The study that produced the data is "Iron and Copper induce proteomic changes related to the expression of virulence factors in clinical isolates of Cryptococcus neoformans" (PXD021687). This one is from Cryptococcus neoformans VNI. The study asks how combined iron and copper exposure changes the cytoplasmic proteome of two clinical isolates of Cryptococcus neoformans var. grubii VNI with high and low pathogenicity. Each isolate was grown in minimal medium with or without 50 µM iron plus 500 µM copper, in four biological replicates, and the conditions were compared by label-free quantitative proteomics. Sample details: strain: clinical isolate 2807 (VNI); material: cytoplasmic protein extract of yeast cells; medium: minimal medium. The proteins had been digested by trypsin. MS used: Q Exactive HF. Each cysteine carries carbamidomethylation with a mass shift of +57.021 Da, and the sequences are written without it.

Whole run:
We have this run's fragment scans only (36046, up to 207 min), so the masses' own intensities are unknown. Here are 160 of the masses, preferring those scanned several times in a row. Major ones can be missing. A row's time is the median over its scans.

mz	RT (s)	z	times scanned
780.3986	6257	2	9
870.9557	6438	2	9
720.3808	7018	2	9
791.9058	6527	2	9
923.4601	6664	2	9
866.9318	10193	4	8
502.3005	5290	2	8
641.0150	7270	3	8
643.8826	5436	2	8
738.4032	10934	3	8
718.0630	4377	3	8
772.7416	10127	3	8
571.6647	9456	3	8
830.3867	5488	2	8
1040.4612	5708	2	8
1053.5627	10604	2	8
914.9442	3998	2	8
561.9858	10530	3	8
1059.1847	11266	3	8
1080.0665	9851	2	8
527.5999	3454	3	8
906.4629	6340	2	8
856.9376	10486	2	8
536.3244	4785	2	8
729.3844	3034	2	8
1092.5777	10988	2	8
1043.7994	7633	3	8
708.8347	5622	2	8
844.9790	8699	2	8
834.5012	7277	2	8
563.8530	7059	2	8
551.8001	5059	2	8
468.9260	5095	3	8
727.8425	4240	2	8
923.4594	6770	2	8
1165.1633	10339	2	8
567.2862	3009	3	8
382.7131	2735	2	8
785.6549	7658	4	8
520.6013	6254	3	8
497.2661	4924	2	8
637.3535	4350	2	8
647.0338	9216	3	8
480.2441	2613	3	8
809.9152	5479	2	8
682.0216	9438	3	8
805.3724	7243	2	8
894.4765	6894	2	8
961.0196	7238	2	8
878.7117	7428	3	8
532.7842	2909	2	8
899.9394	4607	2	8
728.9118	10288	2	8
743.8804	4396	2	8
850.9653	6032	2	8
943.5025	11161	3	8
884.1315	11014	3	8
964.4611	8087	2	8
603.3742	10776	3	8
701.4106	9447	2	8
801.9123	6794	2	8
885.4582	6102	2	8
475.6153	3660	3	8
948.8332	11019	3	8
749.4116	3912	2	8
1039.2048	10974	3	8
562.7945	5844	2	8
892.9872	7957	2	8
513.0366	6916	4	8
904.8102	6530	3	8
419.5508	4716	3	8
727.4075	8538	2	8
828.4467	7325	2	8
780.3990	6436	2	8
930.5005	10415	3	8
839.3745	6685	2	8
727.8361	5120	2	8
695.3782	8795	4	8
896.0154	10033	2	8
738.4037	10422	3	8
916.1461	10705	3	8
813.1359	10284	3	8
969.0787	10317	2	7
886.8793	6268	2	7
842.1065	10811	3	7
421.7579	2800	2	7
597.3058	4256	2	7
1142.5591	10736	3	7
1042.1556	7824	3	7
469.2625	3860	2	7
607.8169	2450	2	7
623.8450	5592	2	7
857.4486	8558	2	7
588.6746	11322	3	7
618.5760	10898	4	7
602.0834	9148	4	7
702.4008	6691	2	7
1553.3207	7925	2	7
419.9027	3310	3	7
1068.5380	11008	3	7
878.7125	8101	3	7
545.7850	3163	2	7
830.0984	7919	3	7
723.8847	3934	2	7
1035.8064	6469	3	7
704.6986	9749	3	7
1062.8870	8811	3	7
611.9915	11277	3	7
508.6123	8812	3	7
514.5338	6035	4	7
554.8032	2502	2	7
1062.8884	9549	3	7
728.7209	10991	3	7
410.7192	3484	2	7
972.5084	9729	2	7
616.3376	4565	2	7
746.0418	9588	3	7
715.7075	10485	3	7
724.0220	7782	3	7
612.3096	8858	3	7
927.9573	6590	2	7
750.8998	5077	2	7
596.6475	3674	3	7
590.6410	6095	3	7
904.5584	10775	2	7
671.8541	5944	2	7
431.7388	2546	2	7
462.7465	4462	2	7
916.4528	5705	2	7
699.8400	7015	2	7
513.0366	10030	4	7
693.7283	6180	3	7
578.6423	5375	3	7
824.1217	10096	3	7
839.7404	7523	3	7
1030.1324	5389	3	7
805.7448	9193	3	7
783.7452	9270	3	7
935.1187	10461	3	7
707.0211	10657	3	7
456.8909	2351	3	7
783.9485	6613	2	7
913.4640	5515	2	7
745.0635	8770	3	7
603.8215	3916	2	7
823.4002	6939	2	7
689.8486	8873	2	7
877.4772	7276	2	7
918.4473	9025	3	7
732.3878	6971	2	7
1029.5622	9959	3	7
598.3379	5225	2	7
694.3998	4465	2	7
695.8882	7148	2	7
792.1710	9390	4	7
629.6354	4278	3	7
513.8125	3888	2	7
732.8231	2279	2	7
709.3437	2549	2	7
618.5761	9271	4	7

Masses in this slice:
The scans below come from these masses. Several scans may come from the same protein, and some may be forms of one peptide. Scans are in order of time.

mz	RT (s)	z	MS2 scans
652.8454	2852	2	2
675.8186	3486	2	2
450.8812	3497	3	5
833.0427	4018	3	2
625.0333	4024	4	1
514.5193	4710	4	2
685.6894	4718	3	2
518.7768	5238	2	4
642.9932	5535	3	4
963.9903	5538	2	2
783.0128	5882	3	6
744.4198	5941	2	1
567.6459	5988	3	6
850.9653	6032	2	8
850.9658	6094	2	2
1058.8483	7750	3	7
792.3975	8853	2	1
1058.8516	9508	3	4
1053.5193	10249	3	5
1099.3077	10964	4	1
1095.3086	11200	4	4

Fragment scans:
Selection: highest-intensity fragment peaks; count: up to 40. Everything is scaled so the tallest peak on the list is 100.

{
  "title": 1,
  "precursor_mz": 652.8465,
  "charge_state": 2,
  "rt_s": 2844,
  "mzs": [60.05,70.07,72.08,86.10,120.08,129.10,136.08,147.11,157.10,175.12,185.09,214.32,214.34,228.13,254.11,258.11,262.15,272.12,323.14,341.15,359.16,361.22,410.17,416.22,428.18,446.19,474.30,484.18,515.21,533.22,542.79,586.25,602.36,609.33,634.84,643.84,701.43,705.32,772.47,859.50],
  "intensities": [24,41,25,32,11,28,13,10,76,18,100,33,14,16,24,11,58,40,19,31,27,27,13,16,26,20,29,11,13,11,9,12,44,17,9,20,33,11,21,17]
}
Explained peaks:
* 175.12 = y1
* 262.15 = y2
* 361.22 = y3
* 474.30 = y4
* 602.36 = y5
* 701.43 = y6
* 772.47 = y7
* 859.50 = y8
* 609.33 = y12 2+
* 185.09 = b2
* 272.12 = b3
* 359.16 = b4
* 446.19 = b5
* 533.22 = b6
* 254.11 = b3-H2O
* 341.15 = b4-H2O
* 428.18 = b5-H2O
* 515.21 = b6-H2O
* 586.25 = b7-H2O
* 60.05 = a1
* 157.10 = a2
* 643.84 = prec-H2O 2+
* 228.13 = int VQ
* 70.07 = imm. P
* 72.08 = imm. V
* 86.10 = imm. L/I
Assignment: SPSSSSAVQLVSR
Assignment confidence: 99%
Lower-ranked matches: none close

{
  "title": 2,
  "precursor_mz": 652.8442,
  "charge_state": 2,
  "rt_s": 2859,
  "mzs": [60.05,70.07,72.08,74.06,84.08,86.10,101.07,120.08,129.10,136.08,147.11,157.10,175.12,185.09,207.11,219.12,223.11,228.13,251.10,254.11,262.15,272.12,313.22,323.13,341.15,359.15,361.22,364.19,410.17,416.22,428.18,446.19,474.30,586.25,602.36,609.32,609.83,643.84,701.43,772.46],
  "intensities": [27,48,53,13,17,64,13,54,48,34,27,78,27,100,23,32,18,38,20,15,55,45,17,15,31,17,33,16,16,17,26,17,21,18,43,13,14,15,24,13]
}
The same precursor as scan 1 and at about the same time. Shared peaks include that scan's y1, y2, y3, y4, y5, y6, y7 and y12 2+.
Explained peaks:
* 175.12 = y1
* 262.15 = y2
* 361.22 = y3
* 474.30 = y4
* 602.36 = y5
* 701.43 = y6
* 772.46 = y7
* 609.32 = y12 2+
* 185.09 = b2
* 272.12 = b3
* 359.15 = b4
* 446.19 = b5
* 254.11 = b3-H2O
* 341.15 = b4-H2O
* 428.18 = b5-H2O
* 586.25 = b7-H2O
* 60.05 = a1
* 157.10 = a2
* 643.84 = prec-H2O 2+
* 228.13 = int VQ
* 70.07 = imm. P
* 72.08 = imm. V
* 86.10 = imm. L/I
* 101.07 = imm. Q
* 609.83 = y12 2+ 13C
Assignment: SPSSSSAVQLVSR
Assignment confidence: 99%
Lower-ranked matches: none close

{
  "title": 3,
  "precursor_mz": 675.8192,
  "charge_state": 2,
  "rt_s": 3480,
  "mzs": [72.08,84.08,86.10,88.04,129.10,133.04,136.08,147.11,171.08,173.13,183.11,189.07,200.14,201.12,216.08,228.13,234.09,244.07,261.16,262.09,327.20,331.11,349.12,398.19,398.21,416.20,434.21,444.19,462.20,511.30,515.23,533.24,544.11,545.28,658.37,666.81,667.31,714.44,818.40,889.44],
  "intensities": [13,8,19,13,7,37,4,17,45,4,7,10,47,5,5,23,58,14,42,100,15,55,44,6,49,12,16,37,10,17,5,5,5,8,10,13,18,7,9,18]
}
Explained peaks:
* 147.11 = y1
* 261.16 = y2
* 398.21 = y3
* 511.30 = y4
* 658.37 = y5
* 818.40 = y6
* 889.44 = y7
* 545.28 = y9 2+
* 262.09 = b2
* 349.12 = b3
* 462.20 = b4
* 533.24 = b5
* 129.10 = y1-H2O
* 244.07 = b2-H2O
* 331.11 = b3-H2O
* 444.19 = b4-H2O
* 515.23 = b5-H2O
* 133.04 = a1
* 234.09 = a2
* 434.21 = a4
* 666.81 = prec-H2O 2+
* 667.31 = prec-NH3 2+
* 173.13 = int SI-CO
* 183.11 = int SI-H2O
* 201.12 = int SI
* 84.08 = imm. K-NH3
* 86.10 = imm. L/I
Assignment: CTSIACFLHNK
Assignment confidence: 99%
Lower-ranked matches: none close

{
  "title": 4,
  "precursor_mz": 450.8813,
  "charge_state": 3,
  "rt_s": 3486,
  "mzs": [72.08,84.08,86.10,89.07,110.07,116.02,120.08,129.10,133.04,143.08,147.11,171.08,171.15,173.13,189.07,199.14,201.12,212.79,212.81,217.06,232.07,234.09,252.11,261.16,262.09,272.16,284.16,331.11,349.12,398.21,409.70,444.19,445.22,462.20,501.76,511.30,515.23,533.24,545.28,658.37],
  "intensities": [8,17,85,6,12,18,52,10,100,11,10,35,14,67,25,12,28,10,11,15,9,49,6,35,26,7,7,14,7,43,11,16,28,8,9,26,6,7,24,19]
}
The same neutral mass as scan 3, in a different charge state and at about the same time. The peaks in common include scan 3's b4, b5, y1, y2, y3, y4, y5 and y9 2+.
Explained peaks:
* 147.11 = y1
* 261.16 = y2
* 398.21 = y3
* 511.30 = y4
* 658.37 = y5
* 409.70 = y6 2+
* 445.22 = y7 2+
* 501.76 = y8 2+
* 545.28 = y9 2+
* 262.09 = b2
* 349.12 = b3
* 462.20 = b4
* 533.24 = b5
* 129.10 = y1-H2O
* 331.11 = b3-H2O
* 444.19 = b4-H2O
* 515.23 = b5-H2O
* 133.04 = a1
* 234.09 = a2
* 173.13 = int SI-CO
* 201.12 = int SI
* 232.07 = int AC
* 252.11 = int HN
* 272.16 = int SIA
* 84.08 = imm. K-NH3
* 86.10 = imm. L/I
* 110.07 = imm. H
* 120.08 = imm. F
Assignment: CTSIACFLHNK
Assignment confidence: 99%
Lower-ranked matches: none close

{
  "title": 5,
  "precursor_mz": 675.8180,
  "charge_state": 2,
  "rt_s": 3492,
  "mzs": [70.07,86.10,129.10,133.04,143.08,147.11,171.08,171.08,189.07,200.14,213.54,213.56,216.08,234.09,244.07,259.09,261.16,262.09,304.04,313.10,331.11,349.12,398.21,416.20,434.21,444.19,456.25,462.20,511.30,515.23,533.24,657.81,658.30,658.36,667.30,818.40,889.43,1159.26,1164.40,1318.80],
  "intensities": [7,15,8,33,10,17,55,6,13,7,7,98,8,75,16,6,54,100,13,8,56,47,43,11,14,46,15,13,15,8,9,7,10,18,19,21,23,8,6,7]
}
The same neutral mass as scan 4, in a different charge state and at about the same time. The peaks in common include that scan's b3, b4, b5, y1, y2, y3, y4 and y5.
Explained peaks:
* 147.11 = y1
* 261.16 = y2
* 398.21 = y3
* 511.30 = y4
* 658.36 = y5
* 818.40 = y6
* 889.43 = y7
* 262.09 = b2
* 349.12 = b3
* 462.20 = b4
* 533.24 = b5
* 129.10 = y1-H2O
* 244.07 = b2-H2O
* 331.11 = b3-H2O
* 444.19 = b4-H2O
* 515.23 = b5-H2O
* 133.04 = a1
* 234.09 = a2
* 434.21 = a4
* 667.30 = prec-NH3 2+
* 86.10 = imm. L/I
Assignment: CTSIACFLHNK
Assignment confidence: 99%
Lower-ranked matches: none close

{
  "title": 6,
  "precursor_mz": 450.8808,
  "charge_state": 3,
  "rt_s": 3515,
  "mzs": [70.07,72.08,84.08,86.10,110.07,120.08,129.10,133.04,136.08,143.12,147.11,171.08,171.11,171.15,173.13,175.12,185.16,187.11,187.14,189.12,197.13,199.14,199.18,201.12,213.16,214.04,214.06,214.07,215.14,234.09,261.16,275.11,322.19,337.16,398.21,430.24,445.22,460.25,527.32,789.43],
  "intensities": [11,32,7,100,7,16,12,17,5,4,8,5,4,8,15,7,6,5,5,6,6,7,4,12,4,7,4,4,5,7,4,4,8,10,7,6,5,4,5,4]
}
Same neutral mass as scan 5, at another charge and at about the same time. Recurring here: scan 5's y1, y2 and y3.
Explained peaks:
* 147.11 = y1
* 261.16 = y2
* 398.21 = y3
* 445.22 = y7 2+
* 129.10 = y1-H2O
* 133.04 = a1
* 234.09 = a2
* 173.13 = int SI-CO
* 201.12 = int SI
* 84.08 = imm. K-NH3
* 86.10 = imm. L/I
* 110.07 = imm. H
* 120.08 = imm. F
Assignment: CTSIACFLHNK
Assignment confidence: 90%
Lower-ranked matches: none close

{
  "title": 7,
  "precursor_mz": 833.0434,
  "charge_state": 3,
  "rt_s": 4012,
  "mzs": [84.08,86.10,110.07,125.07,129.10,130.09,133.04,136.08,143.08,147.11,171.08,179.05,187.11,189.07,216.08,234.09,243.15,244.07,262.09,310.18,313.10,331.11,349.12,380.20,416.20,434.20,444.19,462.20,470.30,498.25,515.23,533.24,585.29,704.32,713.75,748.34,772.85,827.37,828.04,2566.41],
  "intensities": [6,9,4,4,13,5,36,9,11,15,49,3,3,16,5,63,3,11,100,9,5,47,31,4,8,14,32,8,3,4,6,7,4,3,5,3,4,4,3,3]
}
Against scan 3, this peptide measures about 1146.48 Da heavier. The peaks in common include that scan's b2, b3, b4, b5 and y1.
Explained peaks:
* 147.11 = y1
* 310.18 = y2
* 498.25 = y4
* 585.29 = y5
* 704.32 = y12 2+
* 772.85 = y13 2+
* 262.09 = b2
* 349.12 = b3
* 462.20 = b4
* 533.24 = b5
* 748.34 = b12 2+
* 129.10 = y1-H2O
* 130.09 = y1-NH3
* 244.07 = b2-H2O
* 331.11 = b3-H2O
* 444.19 = b4-H2O
* 515.23 = b5-H2O
* 133.04 = a1
* 234.09 = a2
* 434.20 = a4
* 827.37 = prec-NH3 3+
* 243.15 = int NK
* 380.20 = int HNK
* 84.08 = imm. K-NH3
* 86.10 = imm. L/I
* 110.07 = imm. H
* 136.08 = imm. Y
Assignment: CTSIACFLHNKYDSSQSSTYK
Assignment confidence: 99%
Lower-ranked matches: none close

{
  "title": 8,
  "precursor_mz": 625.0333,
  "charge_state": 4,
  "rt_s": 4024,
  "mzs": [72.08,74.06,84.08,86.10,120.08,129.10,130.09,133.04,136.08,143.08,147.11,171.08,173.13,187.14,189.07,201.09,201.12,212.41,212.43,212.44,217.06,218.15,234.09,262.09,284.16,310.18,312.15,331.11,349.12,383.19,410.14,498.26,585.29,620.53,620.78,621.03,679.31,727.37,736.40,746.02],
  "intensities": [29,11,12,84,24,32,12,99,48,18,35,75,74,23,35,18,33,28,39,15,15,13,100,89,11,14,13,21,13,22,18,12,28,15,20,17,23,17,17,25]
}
Same neutral mass as scan 7, in a different charge state and at about the same time. The peaks in common include that scan's b2, b3, y1, y2, y4 and y5.
Explained peaks:
* 147.11 = y1
* 74.06 = y1 2+
* 310.18 = y2
* 498.26 = y4
* 585.29 = y5
* 679.31 = y17 3+
* 746.02 = y19 3+
* 262.09 = b2
* 349.12 = b3
* 129.10 = y1-H2O
* 130.09 = y1-NH3
* 331.11 = b3-H2O
* 133.04 = a1
* 234.09 = a2
* 620.53 = prec-H2O 4+
* 620.78 = prec-NH3 4+
* 173.13 = int SI-CO
* 201.12 = int SI
* 84.08 = imm. K-NH3
* 86.10 = imm. L/I
* 120.08 = imm. F
* 136.08 = imm. Y
* 621.03 = prec-NH3 4+ 13C
Assignment: CTSIACFLHNKYDSSQSSTYK
Assignment confidence: 90%
Lower-ranked matches: none close

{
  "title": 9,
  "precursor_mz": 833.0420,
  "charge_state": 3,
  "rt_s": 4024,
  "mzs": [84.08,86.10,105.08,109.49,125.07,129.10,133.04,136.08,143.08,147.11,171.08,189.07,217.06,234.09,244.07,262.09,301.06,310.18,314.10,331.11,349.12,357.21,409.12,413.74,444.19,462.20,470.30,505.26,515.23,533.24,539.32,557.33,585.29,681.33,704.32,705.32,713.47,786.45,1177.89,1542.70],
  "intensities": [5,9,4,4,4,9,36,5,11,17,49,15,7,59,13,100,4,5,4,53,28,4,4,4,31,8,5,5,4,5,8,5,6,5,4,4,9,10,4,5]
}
Same neutral mass as scan 8, in a different charge state and at about the same time. Recurring here: that scan's b2, b3, y1, y2 and y5.
Explained peaks:
* 147.11 = y1
* 310.18 = y2
* 585.29 = y5
* 704.32 = y12 2+
* 262.09 = b2
* 349.12 = b3
* 462.20 = b4
* 533.24 = b5
* 129.10 = y1-H2O
* 244.07 = b2-H2O
* 331.11 = b3-H2O
* 444.19 = b4-H2O
* 515.23 = b5-H2O
* 133.04 = a1
* 234.09 = a2
* 84.08 = imm. K-NH3
* 86.10 = imm. L/I
* 136.08 = imm. Y
Assignment: CTSIACFLHNKYDSSQSSTYK
Assignment confidence: 90%
Lower-ranked matches: none close

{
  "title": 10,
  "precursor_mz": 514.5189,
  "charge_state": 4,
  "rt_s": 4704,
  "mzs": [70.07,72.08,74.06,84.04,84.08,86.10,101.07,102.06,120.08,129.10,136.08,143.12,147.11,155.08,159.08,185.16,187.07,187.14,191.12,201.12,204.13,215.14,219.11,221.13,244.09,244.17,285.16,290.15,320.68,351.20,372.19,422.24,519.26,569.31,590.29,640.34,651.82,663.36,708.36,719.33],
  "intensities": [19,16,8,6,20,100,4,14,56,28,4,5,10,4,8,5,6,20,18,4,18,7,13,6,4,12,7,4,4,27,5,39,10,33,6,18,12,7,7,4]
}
Explained peaks:
* 147.11 = y1
* 74.06 = y1 2+
* 204.13 = y2
* 351.20 = y3
* 422.24 = y4
* 569.31 = y5
* 285.16 = y5 2+
* 640.34 = y6
* 320.68 = y6 2+
* 372.19 = b3
* 519.26 = b4
* 590.29 = b5
* 719.33 = b6
* 651.82 = b12 2+
* 708.36 = b13 2+
* 129.10 = y1-H2O
* 120.08 = b2-H2O 2+
* 155.08 = int PG
* 191.12 = int FA-CO
* 219.11 = int FA
* 244.09 = int QD
* 290.15 = int AFA
* 70.07 = imm. P
* 84.04 = imm. E-H2O
* 84.08 = imm. K-NH3
* 86.10 = imm. L/I
* 101.07 = imm. Q
* 102.06 = imm. E
Assignment: KQDFAEATKEPGLAFAFGK
Assignment confidence: 99%
Lower-ranked matches: none close

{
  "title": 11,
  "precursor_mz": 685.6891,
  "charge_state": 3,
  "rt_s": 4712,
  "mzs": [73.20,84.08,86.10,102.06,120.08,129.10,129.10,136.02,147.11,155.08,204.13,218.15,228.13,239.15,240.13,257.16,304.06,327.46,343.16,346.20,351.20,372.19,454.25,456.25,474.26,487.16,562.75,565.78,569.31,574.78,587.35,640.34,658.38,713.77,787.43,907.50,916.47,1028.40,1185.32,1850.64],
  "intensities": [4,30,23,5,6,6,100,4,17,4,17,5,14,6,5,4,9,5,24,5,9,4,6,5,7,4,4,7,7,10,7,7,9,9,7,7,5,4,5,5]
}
The same neutral mass as scan 10, in a different charge state and at about the same time. Shared peaks include scan 10's b3, y1, y2, y3, y5 and y6.
Explained peaks:
* 147.11 = y1
* 204.13 = y2
* 351.20 = y3
* 569.31 = y5
* 640.34 = y6
* 907.50 = y9
* 454.25 = y9 2+
* 257.16 = b2
* 372.19 = b3
* 574.78 = b10 2+
* 129.10 = y1-H2O
* 239.15 = b2-H2O
* 240.13 = b2-NH3
* 120.08 = b2-H2O 2+
* 565.78 = b10-H2O 2+
* 456.25 = int TKEP
* 84.08 = imm. K-NH3
* 86.10 = imm. L/I
* 102.06 = imm. E
Assignment: KQDFAEATKEPGLAFAFGK
Assignment confidence: 90%
Lower-ranked matches: none close

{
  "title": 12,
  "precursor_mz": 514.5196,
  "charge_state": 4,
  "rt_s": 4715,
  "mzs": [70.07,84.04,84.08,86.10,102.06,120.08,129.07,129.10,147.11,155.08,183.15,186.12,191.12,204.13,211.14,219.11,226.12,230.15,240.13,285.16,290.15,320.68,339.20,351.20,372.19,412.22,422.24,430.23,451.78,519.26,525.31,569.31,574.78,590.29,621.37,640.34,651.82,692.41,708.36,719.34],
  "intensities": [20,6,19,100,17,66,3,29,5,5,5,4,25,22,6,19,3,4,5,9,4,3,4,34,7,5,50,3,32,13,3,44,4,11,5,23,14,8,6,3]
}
The same precursor as scan 10 and at about the same time. The peaks in common include scan 10's y1, y2, y3, y4, y5, y5 2+, y6 and y6 2+.
Explained peaks:
* 147.11 = y1
* 204.13 = y2
* 351.20 = y3
* 422.24 = y4
* 569.31 = y5
* 285.16 = y5 2+
* 640.34 = y6
* 320.68 = y6 2+
* 372.19 = b3
* 519.26 = b4
* 590.29 = b5
* 719.34 = b6
* 574.78 = b10 2+
* 651.82 = b12 2+
* 708.36 = b13 2+
* 129.10 = y1-H2O
* 186.12 = y2-H2O
* 240.13 = b2-NH3
* 120.08 = b2-H2O 2+
* 155.08 = int PG
* 191.12 = int FA-CO
* 219.11 = int FA
* 230.15 = int TK
* 290.15 = int AFA
* 339.20 = int PGLA
* 412.22 = int KEPG
* 430.23 = int EATK
* 70.07 = imm. P
* 84.04 = imm. E-H2O
* 84.08 = imm. K-NH3
* 86.10 = imm. L/I
* 102.06 = imm. E
Assignment: KQDFAEATKEPGLAFAFGK
Assignment confidence: 99%
Lower-ranked matches: none close

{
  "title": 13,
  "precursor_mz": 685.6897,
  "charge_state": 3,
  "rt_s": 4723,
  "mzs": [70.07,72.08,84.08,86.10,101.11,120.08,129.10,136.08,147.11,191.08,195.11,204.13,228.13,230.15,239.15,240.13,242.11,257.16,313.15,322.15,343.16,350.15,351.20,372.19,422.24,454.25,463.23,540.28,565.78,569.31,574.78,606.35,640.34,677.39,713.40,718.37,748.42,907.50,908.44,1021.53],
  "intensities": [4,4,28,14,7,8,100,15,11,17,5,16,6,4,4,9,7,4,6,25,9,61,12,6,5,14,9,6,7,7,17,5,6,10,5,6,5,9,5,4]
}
The same neutral mass as scan 10, in a different charge state and at about the same time. Recurring here: scan 10's b3, y1, y2, y3, y4, y5 and y6.
Explained peaks:
* 147.11 = y1
* 204.13 = y2
* 351.20 = y3
* 422.24 = y4
* 569.31 = y5
* 640.34 = y6
* 907.50 = y9
* 454.25 = y9 2+
* 257.16 = b2
* 372.19 = b3
* 574.78 = b10 2+
* 129.10 = y1-H2O
* 239.15 = b2-H2O
* 240.13 = b2-NH3
* 120.08 = b2-H2O 2+
* 565.78 = b10-H2O 2+
* 101.11 = a1
* 70.07 = imm. P
* 84.08 = imm. K-NH3
* 86.10 = imm. L/I
Assignment: KQDFAEATKEPGLAFAFGK
Assignment confidence: 99%
Lower-ranked matches: none close

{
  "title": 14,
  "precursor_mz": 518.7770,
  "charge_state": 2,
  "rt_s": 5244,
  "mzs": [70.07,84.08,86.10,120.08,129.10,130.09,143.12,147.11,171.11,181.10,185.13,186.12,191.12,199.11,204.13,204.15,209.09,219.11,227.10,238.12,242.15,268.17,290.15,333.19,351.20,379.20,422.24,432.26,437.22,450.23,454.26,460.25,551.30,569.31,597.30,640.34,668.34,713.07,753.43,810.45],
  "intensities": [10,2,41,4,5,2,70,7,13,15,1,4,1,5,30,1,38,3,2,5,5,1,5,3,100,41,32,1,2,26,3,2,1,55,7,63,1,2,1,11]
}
Relative to scan 11, this peptide measures about 1018.51 Da lighter. Recurring here: scan 11's y1, y2, y3, y5, y6 and y9 2+.
Explained peaks:
* 147.11 = y1
* 204.13 = y2
* 351.20 = y3
* 422.24 = y4
* 569.31 = y5
* 640.34 = y6
* 753.43 = y7
* 810.45 = y8
* 454.26 = y9 2+
* 227.10 = b2
* 129.10 = y1-H2O
* 130.09 = y1-NH3
* 186.12 = y2-H2O
* 333.19 = y3-H2O
* 209.09 = b2-H2O
* 379.20 = b4-H2O
* 450.23 = b5-H2O
* 597.30 = b6-H2O
* 668.34 = b7-H2O
* 199.11 = a2
* 143.12 = int GL-CO
* 171.11 = int GL
* 185.13 = int LA
* 191.12 = int AF-CO
* 219.11 = int AF
* 242.15 = int GLA
* 268.17 = int PGL
* 290.15 = int AFA
* 437.22 = int AFAF
* 70.07 = imm. P
* 84.08 = imm. K-NH3
* 86.10 = imm. L/I
* 120.08 = imm. F
Assignment: EPGLAFAFGK
Assignment confidence: 99%
Lower-ranked matches: none close

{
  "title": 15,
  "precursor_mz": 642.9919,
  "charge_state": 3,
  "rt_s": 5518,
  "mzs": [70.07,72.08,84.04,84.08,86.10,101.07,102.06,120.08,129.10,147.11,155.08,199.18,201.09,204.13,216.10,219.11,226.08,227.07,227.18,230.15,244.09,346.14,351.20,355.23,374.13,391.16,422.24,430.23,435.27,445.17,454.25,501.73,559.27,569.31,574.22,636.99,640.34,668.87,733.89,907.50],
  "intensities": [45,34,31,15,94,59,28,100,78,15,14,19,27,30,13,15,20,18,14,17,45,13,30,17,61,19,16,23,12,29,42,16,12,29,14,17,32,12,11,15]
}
Against scan 11, the neutral mass is about 128.09 Da lighter. Shared peaks include scan 11's y1, y2, y3, y5, y6, y9 and y9 2+. Shifted by that mass: that scan's b3 to 244.09 (b2 here).
Explained peaks:
* 147.11 = y1
* 204.13 = y2
* 351.20 = y3
* 422.24 = y4
* 569.31 = y5
* 640.34 = y6
* 907.50 = y9
* 454.25 = y9 2+
* 668.87 = y13 2+
* 244.09 = b2
* 391.16 = b3
* 129.10 = y1-H2O
* 226.08 = b2-H2O
* 227.07 = b2-NH3
* 374.13 = b3-NH3
* 445.17 = b4-NH3
* 574.22 = b5-NH3
* 501.73 = b9-H2O 2+
* 101.07 = a1
* 216.10 = a2
* 636.99 = prec-H2O 3+
* 155.08 = int PG
* 201.09 = int AE
* 219.11 = int FA
* 230.15 = int TK
* 430.23 = int EATK
* 70.07 = imm. P
* 84.04 = imm. E-H2O
* 84.08 = imm. K-NH3
* 86.10 = imm. L/I
* 102.06 = imm. E
* 120.08 = imm. F
Assignment: QDFAEATKEPGLAFAFGK
Assignment confidence: 99%
Lower-ranked matches: none close

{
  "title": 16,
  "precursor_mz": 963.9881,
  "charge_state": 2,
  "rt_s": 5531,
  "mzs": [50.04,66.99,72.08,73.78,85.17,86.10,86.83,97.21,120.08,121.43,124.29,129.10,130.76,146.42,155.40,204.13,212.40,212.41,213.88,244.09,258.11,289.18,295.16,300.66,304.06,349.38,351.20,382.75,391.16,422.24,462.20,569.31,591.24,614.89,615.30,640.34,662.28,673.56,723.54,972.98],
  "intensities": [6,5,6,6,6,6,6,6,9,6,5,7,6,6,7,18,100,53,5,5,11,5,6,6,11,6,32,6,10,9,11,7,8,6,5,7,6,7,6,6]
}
The same neutral mass as scan 15, at another charge and at about the same time. Recurring here: scan 15's b2, b3, y2, y3, y4, y5 and y6.
Explained peaks:
* 204.13 = y2
* 351.20 = y3
* 422.24 = y4
* 569.31 = y5
* 640.34 = y6
* 244.09 = b2
* 391.16 = b3
* 462.20 = b4
* 591.24 = b5
* 662.28 = b6
* 129.10 = y1-H2O
* 86.10 = imm. L/I
* 120.08 = imm. F
Assignment: QDFAEATKEPGLAFAFGK
Assignment confidence: 98%
Lower-ranked matches: none close

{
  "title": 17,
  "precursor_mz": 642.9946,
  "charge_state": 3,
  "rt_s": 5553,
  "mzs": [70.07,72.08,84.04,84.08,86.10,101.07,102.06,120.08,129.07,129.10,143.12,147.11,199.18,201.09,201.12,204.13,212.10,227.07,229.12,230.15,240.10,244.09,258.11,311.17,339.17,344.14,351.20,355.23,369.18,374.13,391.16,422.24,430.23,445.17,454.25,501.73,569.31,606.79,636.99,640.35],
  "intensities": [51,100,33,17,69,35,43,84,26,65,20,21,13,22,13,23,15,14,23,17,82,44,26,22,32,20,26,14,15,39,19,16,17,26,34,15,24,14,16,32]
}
Same neutral mass as scan 16, in a different charge state and at about the same time. Shared peaks include that scan's b2, b3, y2, y3, y4, y5 and y6.
Explained peaks:
* 147.11 = y1
* 204.13 = y2
* 351.20 = y3
* 422.24 = y4
* 569.31 = y5
* 640.35 = y6
* 454.25 = y9 2+
* 244.09 = b2
* 391.16 = b3
* 129.10 = y1-H2O
* 227.07 = b2-NH3
* 374.13 = b3-NH3
* 445.17 = b4-NH3
* 501.73 = b9-H2O 2+
* 101.07 = a1
* 636.99 = prec-H2O 3+
* 201.09 = int AE
* 230.15 = int TK
* 430.23 = int EATK
* 70.07 = imm. P
* 84.04 = imm. E-H2O
* 84.08 = imm. K-NH3
* 86.10 = imm. L/I
* 102.06 = imm. E
* 120.08 = imm. F
Assignment: QDFAEATKEPGLAFAFGK
Assignment confidence: 99%
Lower-ranked matches: none close

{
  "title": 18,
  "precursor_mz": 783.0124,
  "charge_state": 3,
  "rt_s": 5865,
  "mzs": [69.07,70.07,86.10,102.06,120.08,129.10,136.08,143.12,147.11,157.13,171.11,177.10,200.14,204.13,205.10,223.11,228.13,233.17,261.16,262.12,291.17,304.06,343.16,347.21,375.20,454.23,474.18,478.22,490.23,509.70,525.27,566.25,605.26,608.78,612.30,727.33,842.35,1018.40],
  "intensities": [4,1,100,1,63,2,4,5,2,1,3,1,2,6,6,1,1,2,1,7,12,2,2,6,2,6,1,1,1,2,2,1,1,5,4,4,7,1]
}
Explained peaks:
* 147.11 = y1
* 204.13 = y2
* 291.17 = y3
* 454.23 = y4
* 525.27 = y5
* 612.30 = y6
* 727.33 = y7
* 842.35 = y8
* 478.22 = y9 2+
* 608.78 = y12 2+
* 171.11 = b2
* 1018.40 = b11
* 129.10 = y1-H2O
* 143.12 = a2
* 177.10 = int FG-CO
* 205.10 = int FG
* 228.13 = int GGI
* 233.17 = int IF-CO
* 261.16 = int IF
* 262.12 = int FGG
* 343.16 = int GGID
* 375.20 = int IFGG
* 86.10 = imm. L/I
* 102.06 = imm. E
* 120.08 = imm. F
* 136.08 = imm. Y
Assignment: LGSSDEDGGEAIFGGIDDSAYSGK
Assignment confidence: 99%
Lower-ranked matches: none close

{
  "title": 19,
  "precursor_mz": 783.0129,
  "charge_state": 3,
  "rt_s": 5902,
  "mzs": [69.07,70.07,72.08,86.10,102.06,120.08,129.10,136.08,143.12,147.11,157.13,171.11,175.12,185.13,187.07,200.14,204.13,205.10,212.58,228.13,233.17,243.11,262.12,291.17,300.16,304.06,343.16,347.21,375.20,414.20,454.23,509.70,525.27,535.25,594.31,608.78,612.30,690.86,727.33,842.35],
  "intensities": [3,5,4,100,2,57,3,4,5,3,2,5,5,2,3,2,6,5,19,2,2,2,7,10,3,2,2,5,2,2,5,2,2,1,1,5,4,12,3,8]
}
The same precursor as scan 18. Shared peaks include scan 18's y2, y3, y4, y5, y6, y7, y8 and y12 2+.
Explained peaks:
* 147.11 = y1
* 204.13 = y2
* 291.17 = y3
* 454.23 = y4
* 525.27 = y5
* 612.30 = y6
* 727.33 = y7
* 842.35 = y8
* 535.25 = y11 2+
* 608.78 = y12 2+
* 171.11 = b2
* 129.10 = y1-H2O
* 143.12 = a2
* 157.13 = int AI-CO
* 185.13 = int AI
* 187.07 = int GE
* 205.10 = int FG
* 228.13 = int GGI
* 262.12 = int FGG
* 343.16 = int GGID
* 375.20 = int IFGG
* 86.10 = imm. L/I
* 102.06 = imm. E
* 120.08 = imm. F
* 136.08 = imm. Y
Assignment: LGSSDEDGGEAIFGGIDDSAYSGK
Assignment confidence: 90%
Lower-ranked matches: none close

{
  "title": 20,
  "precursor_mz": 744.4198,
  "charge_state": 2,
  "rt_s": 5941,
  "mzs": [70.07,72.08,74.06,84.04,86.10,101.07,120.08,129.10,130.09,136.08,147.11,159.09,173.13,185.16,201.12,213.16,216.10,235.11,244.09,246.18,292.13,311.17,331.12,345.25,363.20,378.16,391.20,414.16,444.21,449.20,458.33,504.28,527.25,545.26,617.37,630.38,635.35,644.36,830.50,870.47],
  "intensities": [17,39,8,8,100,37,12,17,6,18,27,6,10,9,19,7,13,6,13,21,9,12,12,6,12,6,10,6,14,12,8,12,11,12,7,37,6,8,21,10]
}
Explained peaks:
* 147.11 = y1
* 246.18 = y2
* 345.25 = y3
* 458.33 = y4
* 630.38 = y6
* 830.50 = y8
* 644.36 = y12 2+
* 201.12 = b2
* 444.21 = b4
* 545.26 = b5
* 129.10 = y1-H2O
* 130.09 = y1-NH3
* 635.35 = y12-H2O 2+
* 311.17 = b3-H2O
* 527.25 = b5-H2O
* 173.13 = a2
* 185.16 = int LV-CO
* 213.16 = int LV
* 216.10 = int SQ
* 244.09 = int QD
* 331.12 = int SQD
* 72.08 = imm. V
* 74.06 = imm. T
* 84.04 = imm. Q-NH3
* 86.10 = imm. L/I
* 101.07 = imm. Q
Assignment: ISQDTLSIGDLVVK
Assignment confidence: 99%
Lower-ranked matches: none close

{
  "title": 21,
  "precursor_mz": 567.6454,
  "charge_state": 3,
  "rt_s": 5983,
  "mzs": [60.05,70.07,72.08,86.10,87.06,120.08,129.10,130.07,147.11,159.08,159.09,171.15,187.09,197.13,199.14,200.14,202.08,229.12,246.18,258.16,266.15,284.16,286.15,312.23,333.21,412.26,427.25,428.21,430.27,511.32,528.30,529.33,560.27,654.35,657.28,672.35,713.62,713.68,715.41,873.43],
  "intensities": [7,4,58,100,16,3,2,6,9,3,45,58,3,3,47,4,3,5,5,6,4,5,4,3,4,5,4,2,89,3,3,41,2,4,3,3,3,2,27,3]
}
Explained peaks:
* 147.11 = y1
* 246.18 = y2
* 333.21 = y3
* 430.27 = y4
* 529.33 = y5
* 715.41 = y6
* 199.14 = b2
* 312.23 = b3
* 427.25 = b4
* 528.30 = b5
* 672.35 = b7
* 873.43 = b9
* 129.10 = y1-H2O
* 412.26 = y4-H2O
* 511.32 = y5-H2O
* 654.35 = b7-H2O
* 171.15 = a2
* 197.13 = int VP
* 202.08 = int SN
* 229.12 = int LD
* 258.16 = int WV-CO
* 266.15 = int VPS-H2O
* 284.16 = int VPS
* 286.15 = int WV
* 60.05 = imm. S
* 70.07 = imm. P
* 72.08 = imm. V
* 86.10 = imm. L/I
* 87.06 = imm. N
* 159.09 = imm. W
Assignment: VVLDTGSSNLWVPSVK
Assignment confidence: 99%
Lower-ranked matches: none close

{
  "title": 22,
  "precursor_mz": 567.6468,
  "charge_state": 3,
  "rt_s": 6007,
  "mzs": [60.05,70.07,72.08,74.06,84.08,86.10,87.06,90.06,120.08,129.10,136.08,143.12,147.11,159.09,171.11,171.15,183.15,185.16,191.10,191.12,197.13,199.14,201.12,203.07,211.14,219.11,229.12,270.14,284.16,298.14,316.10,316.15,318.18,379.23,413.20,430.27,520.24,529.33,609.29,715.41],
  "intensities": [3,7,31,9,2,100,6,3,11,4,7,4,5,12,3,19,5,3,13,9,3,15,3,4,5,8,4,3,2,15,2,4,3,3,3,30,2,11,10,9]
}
Same precursor as scan 21 and at about the same time. Recurring here: that scan's b2, y1, y4, y5 and y6.
Explained peaks:
* 147.11 = y1
* 74.06 = y1 2+
* 430.27 = y4
* 529.33 = y5
* 715.41 = y6
* 199.14 = b2
* 129.10 = y1-H2O
* 171.15 = a2
* 197.13 = int VP
* 201.12 = int LD-CO
* 229.12 = int LD
* 284.16 = int VPS
* 60.05 = imm. S
* 70.07 = imm. P
* 72.08 = imm. V
* 84.08 = imm. K-NH3
* 86.10 = imm. L/I
* 87.06 = imm. N
* 159.09 = imm. W
Assignment: VVLDTGSSNLWVPSVK
Assignment confidence: 90%
Lower-ranked matches: none close

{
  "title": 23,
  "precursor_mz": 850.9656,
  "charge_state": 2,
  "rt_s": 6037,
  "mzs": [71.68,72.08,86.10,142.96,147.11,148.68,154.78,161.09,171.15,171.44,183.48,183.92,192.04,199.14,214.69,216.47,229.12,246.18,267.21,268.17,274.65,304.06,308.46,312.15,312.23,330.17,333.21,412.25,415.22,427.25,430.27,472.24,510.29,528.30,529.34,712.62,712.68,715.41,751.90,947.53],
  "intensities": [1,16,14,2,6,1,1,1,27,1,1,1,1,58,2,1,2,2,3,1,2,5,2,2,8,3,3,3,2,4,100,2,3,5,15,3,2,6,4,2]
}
Same neutral mass as scan 22, in a different charge state. Shared peaks include that scan's b2, y1, y4, y5 and y6.
Explained peaks:
* 147.11 = y1
* 246.18 = y2
* 333.21 = y3
* 430.27 = y4
* 529.34 = y5
* 715.41 = y6
* 751.90 = y14 2+
* 199.14 = b2
* 312.23 = b3
* 427.25 = b4
* 528.30 = b5
* 412.25 = y4-H2O
* 510.29 = b5-H2O
* 171.15 = a2
* 229.12 = int LD
* 312.15 = int LDT-H2O
* 330.17 = int LDT
* 72.08 = imm. V
* 86.10 = imm. L/I
Assignment: VVLDTGSSNLWVPSVK
Assignment confidence: 99%
Lower-ranked matches: none close

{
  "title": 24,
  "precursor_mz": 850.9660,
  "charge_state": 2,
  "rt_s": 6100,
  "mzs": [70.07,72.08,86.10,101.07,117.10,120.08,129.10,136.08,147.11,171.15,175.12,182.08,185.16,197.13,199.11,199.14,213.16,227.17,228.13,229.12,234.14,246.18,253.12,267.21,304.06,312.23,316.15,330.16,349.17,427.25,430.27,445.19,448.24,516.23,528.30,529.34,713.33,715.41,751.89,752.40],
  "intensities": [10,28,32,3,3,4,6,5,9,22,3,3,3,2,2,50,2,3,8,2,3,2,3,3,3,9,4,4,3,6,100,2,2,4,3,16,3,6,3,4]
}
Same precursor as scan 23. Shared peaks include that scan's b4, b5, y1, y2, y4, y5, y6 and y14 2+.
Explained peaks:
* 147.11 = y1
* 246.18 = y2
* 430.27 = y4
* 529.34 = y5
* 715.41 = y6
* 751.89 = y14 2+
* 199.14 = b2
* 312.23 = b3
* 427.25 = b4
* 528.30 = b5
* 129.10 = y1-H2O
* 171.15 = a2
* 185.16 = int VL-CO
* 197.13 = int VP
* 213.16 = int VL
* 228.13 = int NL
* 229.12 = int LD
* 330.16 = int LDT
* 70.07 = imm. P
* 72.08 = imm. V
* 86.10 = imm. L/I
* 752.40 = y14 2+ 13C
Assignment: VVLDTGSSNLWVPSVK
Assignment confidence: 99%
Lower-ranked matches: none close

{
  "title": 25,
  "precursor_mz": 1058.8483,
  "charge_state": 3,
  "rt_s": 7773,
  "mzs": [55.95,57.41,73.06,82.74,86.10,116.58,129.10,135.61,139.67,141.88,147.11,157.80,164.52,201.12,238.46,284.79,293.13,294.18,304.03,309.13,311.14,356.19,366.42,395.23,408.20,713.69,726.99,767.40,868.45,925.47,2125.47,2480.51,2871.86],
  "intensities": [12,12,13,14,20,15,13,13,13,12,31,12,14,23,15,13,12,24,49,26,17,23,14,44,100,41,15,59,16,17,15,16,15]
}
Explained peaks:
* 147.11 = y1
* 294.18 = y2
* 395.23 = y3
* 767.40 = y6
* 868.45 = y7
* 925.47 = y8
* 309.13 = b4
* 408.20 = b5
* 129.10 = y1-H2O
* 201.12 = int LS
* 311.14 = int YF
* 86.10 = imm. L/I
Assignment: GGHGVPLSNFM(ox)NAQYFATVELGTPFQTFK
Assignment confidence: 90%
Lower-ranked matches: none close

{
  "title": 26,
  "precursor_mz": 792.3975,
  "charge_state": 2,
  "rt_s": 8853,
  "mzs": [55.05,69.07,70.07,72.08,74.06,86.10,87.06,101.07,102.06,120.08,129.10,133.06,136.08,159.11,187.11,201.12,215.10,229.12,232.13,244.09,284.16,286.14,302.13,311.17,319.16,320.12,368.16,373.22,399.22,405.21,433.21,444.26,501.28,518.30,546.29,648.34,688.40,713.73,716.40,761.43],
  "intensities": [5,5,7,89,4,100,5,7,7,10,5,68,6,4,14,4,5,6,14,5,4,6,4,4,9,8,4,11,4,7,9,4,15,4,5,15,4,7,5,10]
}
Explained peaks:
* 133.06 = y1
* 232.13 = y2
* 319.16 = y3
* 320.12 = b3
* 433.21 = b4
* 546.29 = b5
* 716.40 = b7
* 215.10 = y2-NH3
* 302.13 = y3-NH3
* 405.21 = a4
* 518.30 = a5
* 688.40 = a7
* 159.11 = int SV-CO
* 187.11 = int SV
* 201.12 = int IS
* 286.14 = int DGI
* 399.22 = int DGIL
* 72.08 = imm. V
* 74.06 = imm. T
* 86.10 = imm. L/I
* 87.06 = imm. N
* 120.08 = imm. F
* 136.08 = imm. Y
Assignment: FDGILGLGYDTISVN
Assignment confidence: 99%
Lower-ranked matches: none close

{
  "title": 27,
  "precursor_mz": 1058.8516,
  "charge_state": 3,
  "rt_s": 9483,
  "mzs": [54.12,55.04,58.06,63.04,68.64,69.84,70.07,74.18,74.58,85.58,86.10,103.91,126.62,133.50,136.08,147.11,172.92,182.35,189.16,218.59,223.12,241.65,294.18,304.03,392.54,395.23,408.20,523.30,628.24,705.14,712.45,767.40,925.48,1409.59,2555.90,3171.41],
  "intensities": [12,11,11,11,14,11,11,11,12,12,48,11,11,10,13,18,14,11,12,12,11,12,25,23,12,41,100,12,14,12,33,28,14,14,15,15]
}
The same precursor as scan 25, but 28 min later. Shared peaks include scan 25's b5, y1, y2, y3, y6 and y8.
Explained peaks:
* 147.11 = y1
* 294.18 = y2
* 395.23 = y3
* 767.40 = y6
* 925.48 = y8
* 408.20 = b5
* 70.07 = imm. P
* 86.10 = imm. L/I
* 136.08 = imm. Y
Assignment: GGHGVPLSNFM(ox)NAQYFATVELGTPFQTFK
Assignment confidence: 90%
Lower-ranked matches: none close

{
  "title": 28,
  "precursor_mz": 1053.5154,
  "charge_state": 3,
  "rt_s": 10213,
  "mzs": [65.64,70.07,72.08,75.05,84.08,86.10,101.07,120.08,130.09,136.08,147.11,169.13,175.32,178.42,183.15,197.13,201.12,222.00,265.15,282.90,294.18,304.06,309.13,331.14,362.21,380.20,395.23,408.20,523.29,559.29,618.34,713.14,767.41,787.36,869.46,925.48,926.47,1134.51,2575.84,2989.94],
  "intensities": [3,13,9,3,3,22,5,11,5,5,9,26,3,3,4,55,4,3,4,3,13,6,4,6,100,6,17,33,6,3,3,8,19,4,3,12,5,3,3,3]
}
Relative to scan 25, this peptide measures about 16.00 Da lighter. Shared peaks include scan 25's b4, b5, y1, y2, y3, y6 and y8.
Explained peaks:
* 147.11 = y1
* 294.18 = y2
* 395.23 = y3
* 523.29 = y4
* 767.41 = y6
* 925.48 = y8
* 309.13 = b4
* 408.20 = b5
* 618.34 = b7
* 787.36 = b15 2+
* 130.09 = y1-NH3
* 380.20 = a5
* 169.13 = int VP-CO
* 197.13 = int VP
* 201.12 = int LS
* 559.29 = int PLSNF
* 70.07 = imm. P
* 72.08 = imm. V
* 84.08 = imm. K-NH3
* 86.10 = imm. L/I
* 101.07 = imm. Q
* 120.08 = imm. F
* 136.08 = imm. Y
Assignment: GGHGVPLSNFMNAQYFATVELGTPFQTFK
Assignment confidence: 90%
Lower-ranked matches: none close

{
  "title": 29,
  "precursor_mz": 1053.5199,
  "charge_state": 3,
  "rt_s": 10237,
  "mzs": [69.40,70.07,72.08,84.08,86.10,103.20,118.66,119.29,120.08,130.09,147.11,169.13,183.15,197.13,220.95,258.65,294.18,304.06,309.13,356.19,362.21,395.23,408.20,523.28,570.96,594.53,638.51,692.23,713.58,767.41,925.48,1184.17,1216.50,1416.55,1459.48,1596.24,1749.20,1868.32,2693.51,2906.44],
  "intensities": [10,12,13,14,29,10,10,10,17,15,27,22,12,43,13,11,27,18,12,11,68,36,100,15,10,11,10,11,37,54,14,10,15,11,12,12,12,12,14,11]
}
The same precursor as scan 28 and at about the same time. Recurring here: that scan's b4, b5, y1, y2, y3, y4, y6 and y8.
Explained peaks:
* 147.11 = y1
* 294.18 = y2
* 395.23 = y3
* 523.28 = y4
* 767.41 = y6
* 925.48 = y8
* 309.13 = b4
* 408.20 = b5
* 130.09 = y1-NH3
* 169.13 = int VP-CO
* 197.13 = int VP
* 70.07 = imm. P
* 72.08 = imm. V
* 84.08 = imm. K-NH3
* 86.10 = imm. L/I
* 120.08 = imm. F
Assignment: GGHGVPLSNFMNAQYFATVELGTPFQTFK
Assignment confidence: 90%
Lower-ranked matches: none close

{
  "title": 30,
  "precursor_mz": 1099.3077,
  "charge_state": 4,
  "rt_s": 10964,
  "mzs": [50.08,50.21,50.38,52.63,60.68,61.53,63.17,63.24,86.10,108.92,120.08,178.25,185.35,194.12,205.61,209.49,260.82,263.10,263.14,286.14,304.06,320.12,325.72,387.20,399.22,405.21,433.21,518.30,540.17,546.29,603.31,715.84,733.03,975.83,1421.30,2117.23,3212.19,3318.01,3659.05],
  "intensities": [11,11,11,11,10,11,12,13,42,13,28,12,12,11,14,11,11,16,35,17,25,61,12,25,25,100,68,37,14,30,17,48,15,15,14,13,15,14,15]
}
Relative to scan 26, the neutral mass is about 2810.42 Da heavier. Recurring here: scan 26's b3, b4 and b5.
Explained peaks:
* 263.10 = b2
* 320.12 = b3
* 433.21 = b4
* 546.29 = b5
* 603.31 = b6
* 405.21 = a4
* 518.30 = a5
* 286.14 = int DGI
* 399.22 = int DGIL
* 86.10 = imm. L/I
* 120.08 = imm. F
Assignment: FDGILGLGYDTISVNHIVPPFYNM(ox)LNQHLLDEPVFSFR
Assignment confidence: 60%
Lower-ranked matches: none close

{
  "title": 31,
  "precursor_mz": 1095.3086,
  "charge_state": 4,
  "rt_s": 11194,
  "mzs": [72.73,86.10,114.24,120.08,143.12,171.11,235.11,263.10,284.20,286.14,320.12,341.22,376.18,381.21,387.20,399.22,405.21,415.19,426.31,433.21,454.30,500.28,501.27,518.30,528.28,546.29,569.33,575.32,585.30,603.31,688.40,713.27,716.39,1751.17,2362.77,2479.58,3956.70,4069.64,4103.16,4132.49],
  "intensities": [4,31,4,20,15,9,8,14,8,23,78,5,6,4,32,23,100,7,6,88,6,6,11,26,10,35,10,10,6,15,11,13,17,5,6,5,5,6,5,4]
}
Relative to scan 26, this peptide measures about 2794.42 Da heavier. Shared peaks include that scan's b3, b4, b5 and b7.
Explained peaks:
* 263.10 = b2
* 320.12 = b3
* 433.21 = b4
* 546.29 = b5
* 603.31 = b6
* 716.39 = b7
* 415.19 = b4-H2O
* 528.28 = b5-H2O
* 585.30 = b6-H2O
* 235.11 = a2
* 405.21 = a4
* 518.30 = a5
* 575.32 = a6
* 688.40 = a7
* 143.12 = int GI-CO
* 171.11 = int GI
* 284.20 = int GIL
* 286.14 = int DGI
* 341.22 = int GILG
* 399.22 = int DGIL
* 86.10 = imm. L/I
* 120.08 = imm. F
Assignment: FDGILGLGYDTISVNHIVPPFYNMLNQHLLDEPVFSFR
Assignment confidence: 60%
Lower-ranked matches: none close

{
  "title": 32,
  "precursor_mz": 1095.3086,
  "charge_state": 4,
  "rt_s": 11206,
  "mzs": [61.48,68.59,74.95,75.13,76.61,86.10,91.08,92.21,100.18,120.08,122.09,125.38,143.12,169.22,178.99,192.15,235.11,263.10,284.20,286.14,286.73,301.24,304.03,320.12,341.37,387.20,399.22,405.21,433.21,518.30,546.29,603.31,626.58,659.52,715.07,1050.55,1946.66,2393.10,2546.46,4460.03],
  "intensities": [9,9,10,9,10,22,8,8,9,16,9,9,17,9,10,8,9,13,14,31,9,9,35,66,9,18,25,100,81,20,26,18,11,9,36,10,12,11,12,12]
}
Compared with scan 26, this peptide measures about 2794.42 Da heavier. The peaks in common include that scan's b3, b4 and b5.
Explained peaks:
* 263.10 = b2
* 320.12 = b3
* 433.21 = b4
* 546.29 = b5
* 603.31 = b6
* 235.11 = a2
* 405.21 = a4
* 518.30 = a5
* 284.20 = int GIL
* 286.14 = int DGI
* 399.22 = int DGIL
* 86.10 = imm. L/I
* 120.08 = imm. F
Assignment: FDGILGLGYDTISVNHIVPPFYNMLNQHLLDEPVFSFR
Assignment confidence: 60%
Lower-ranked matches: none close

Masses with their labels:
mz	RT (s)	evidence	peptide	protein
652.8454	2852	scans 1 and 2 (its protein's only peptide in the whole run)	SPSSSSAVQLVSR	Aspartate-tRNA ligase (J9W1W1) (rests on one peptide)
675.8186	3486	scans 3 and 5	CTSIACFLHNK	Saccharopepsin (J9VH59)
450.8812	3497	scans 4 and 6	CTSIACFLHNK	Saccharopepsin (J9VH59)
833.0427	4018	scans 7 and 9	CTSIACFLHNKYDSSQSSTYK	Saccharopepsin (J9VH59)
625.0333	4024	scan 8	CTSIACFLHNKYDSSQSSTYK	Saccharopepsin (J9VH59)
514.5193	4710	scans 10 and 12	KQDFAEATKEPGLAFAFGK	Saccharopepsin (J9VH59)
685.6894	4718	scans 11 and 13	KQDFAEATKEPGLAFAFGK	Saccharopepsin (J9VH59)
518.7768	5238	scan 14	EPGLAFAFGK	Saccharopepsin (J9VH59)
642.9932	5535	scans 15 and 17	QDFAEATKEPGLAFAFGK	Saccharopepsin (J9VH59)
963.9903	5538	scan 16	QDFAEATKEPGLAFAFGK	Saccharopepsin (J9VH59)
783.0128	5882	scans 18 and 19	LGSSDEDGGEAIFGGIDDSAYSGK	Saccharopepsin (J9VH59)
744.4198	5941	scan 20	ISQDTLSIGDLVVK	Saccharopepsin (J9VH59)
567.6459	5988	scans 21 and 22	VVLDTGSSNLWVPSVK	Saccharopepsin (J9VH59)
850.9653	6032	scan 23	VVLDTGSSNLWVPSVK	Saccharopepsin (J9VH59)
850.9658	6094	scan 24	VVLDTGSSNLWVPSVK	Saccharopepsin (J9VH59)
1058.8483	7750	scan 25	GGHGVPLSNFM(ox)NAQYFATVELGTPFQTFK	Saccharopepsin (J9VH59)
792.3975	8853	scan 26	FDGILGLGYDTISVN	Saccharopepsin (J9VH59)
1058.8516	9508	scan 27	GGHGVPLSNFM(ox)NAQYFATVELGTPFQTFK	Saccharopepsin (J9VH59)
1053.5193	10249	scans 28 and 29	GGHGVPLSNFMNAQYFATVELGTPFQTFK	Saccharopepsin (J9VH59)
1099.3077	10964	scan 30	FDGILGLGYDTISVNHIVPPFYNM(ox)LNQHLLDEPVFSFR (uncertain)	Saccharopepsin (J9VH59), if the peptide is right
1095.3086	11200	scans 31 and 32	FDGILGLGYDTISVNHIVPPFYNMLNQHLLDEPVFSFR (uncertain)	Saccharopepsin (J9VH59), if the peptide is right

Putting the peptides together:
- Scans 3, 4, 5, 6, 7, 8, 9, 10, 11, 12, 13, 14, 15, 16, 17, 18, 19, 20, 21, 22, 23, 24, 25, 26, 27, 28 and 29: 10 peptides of Saccharopepsin (CNAG_00581, J9VH59). These scans cover residues 113-178, 197-244 and 268-291 of its 438 residues. Scans 30, 31 and 32 may belong here too.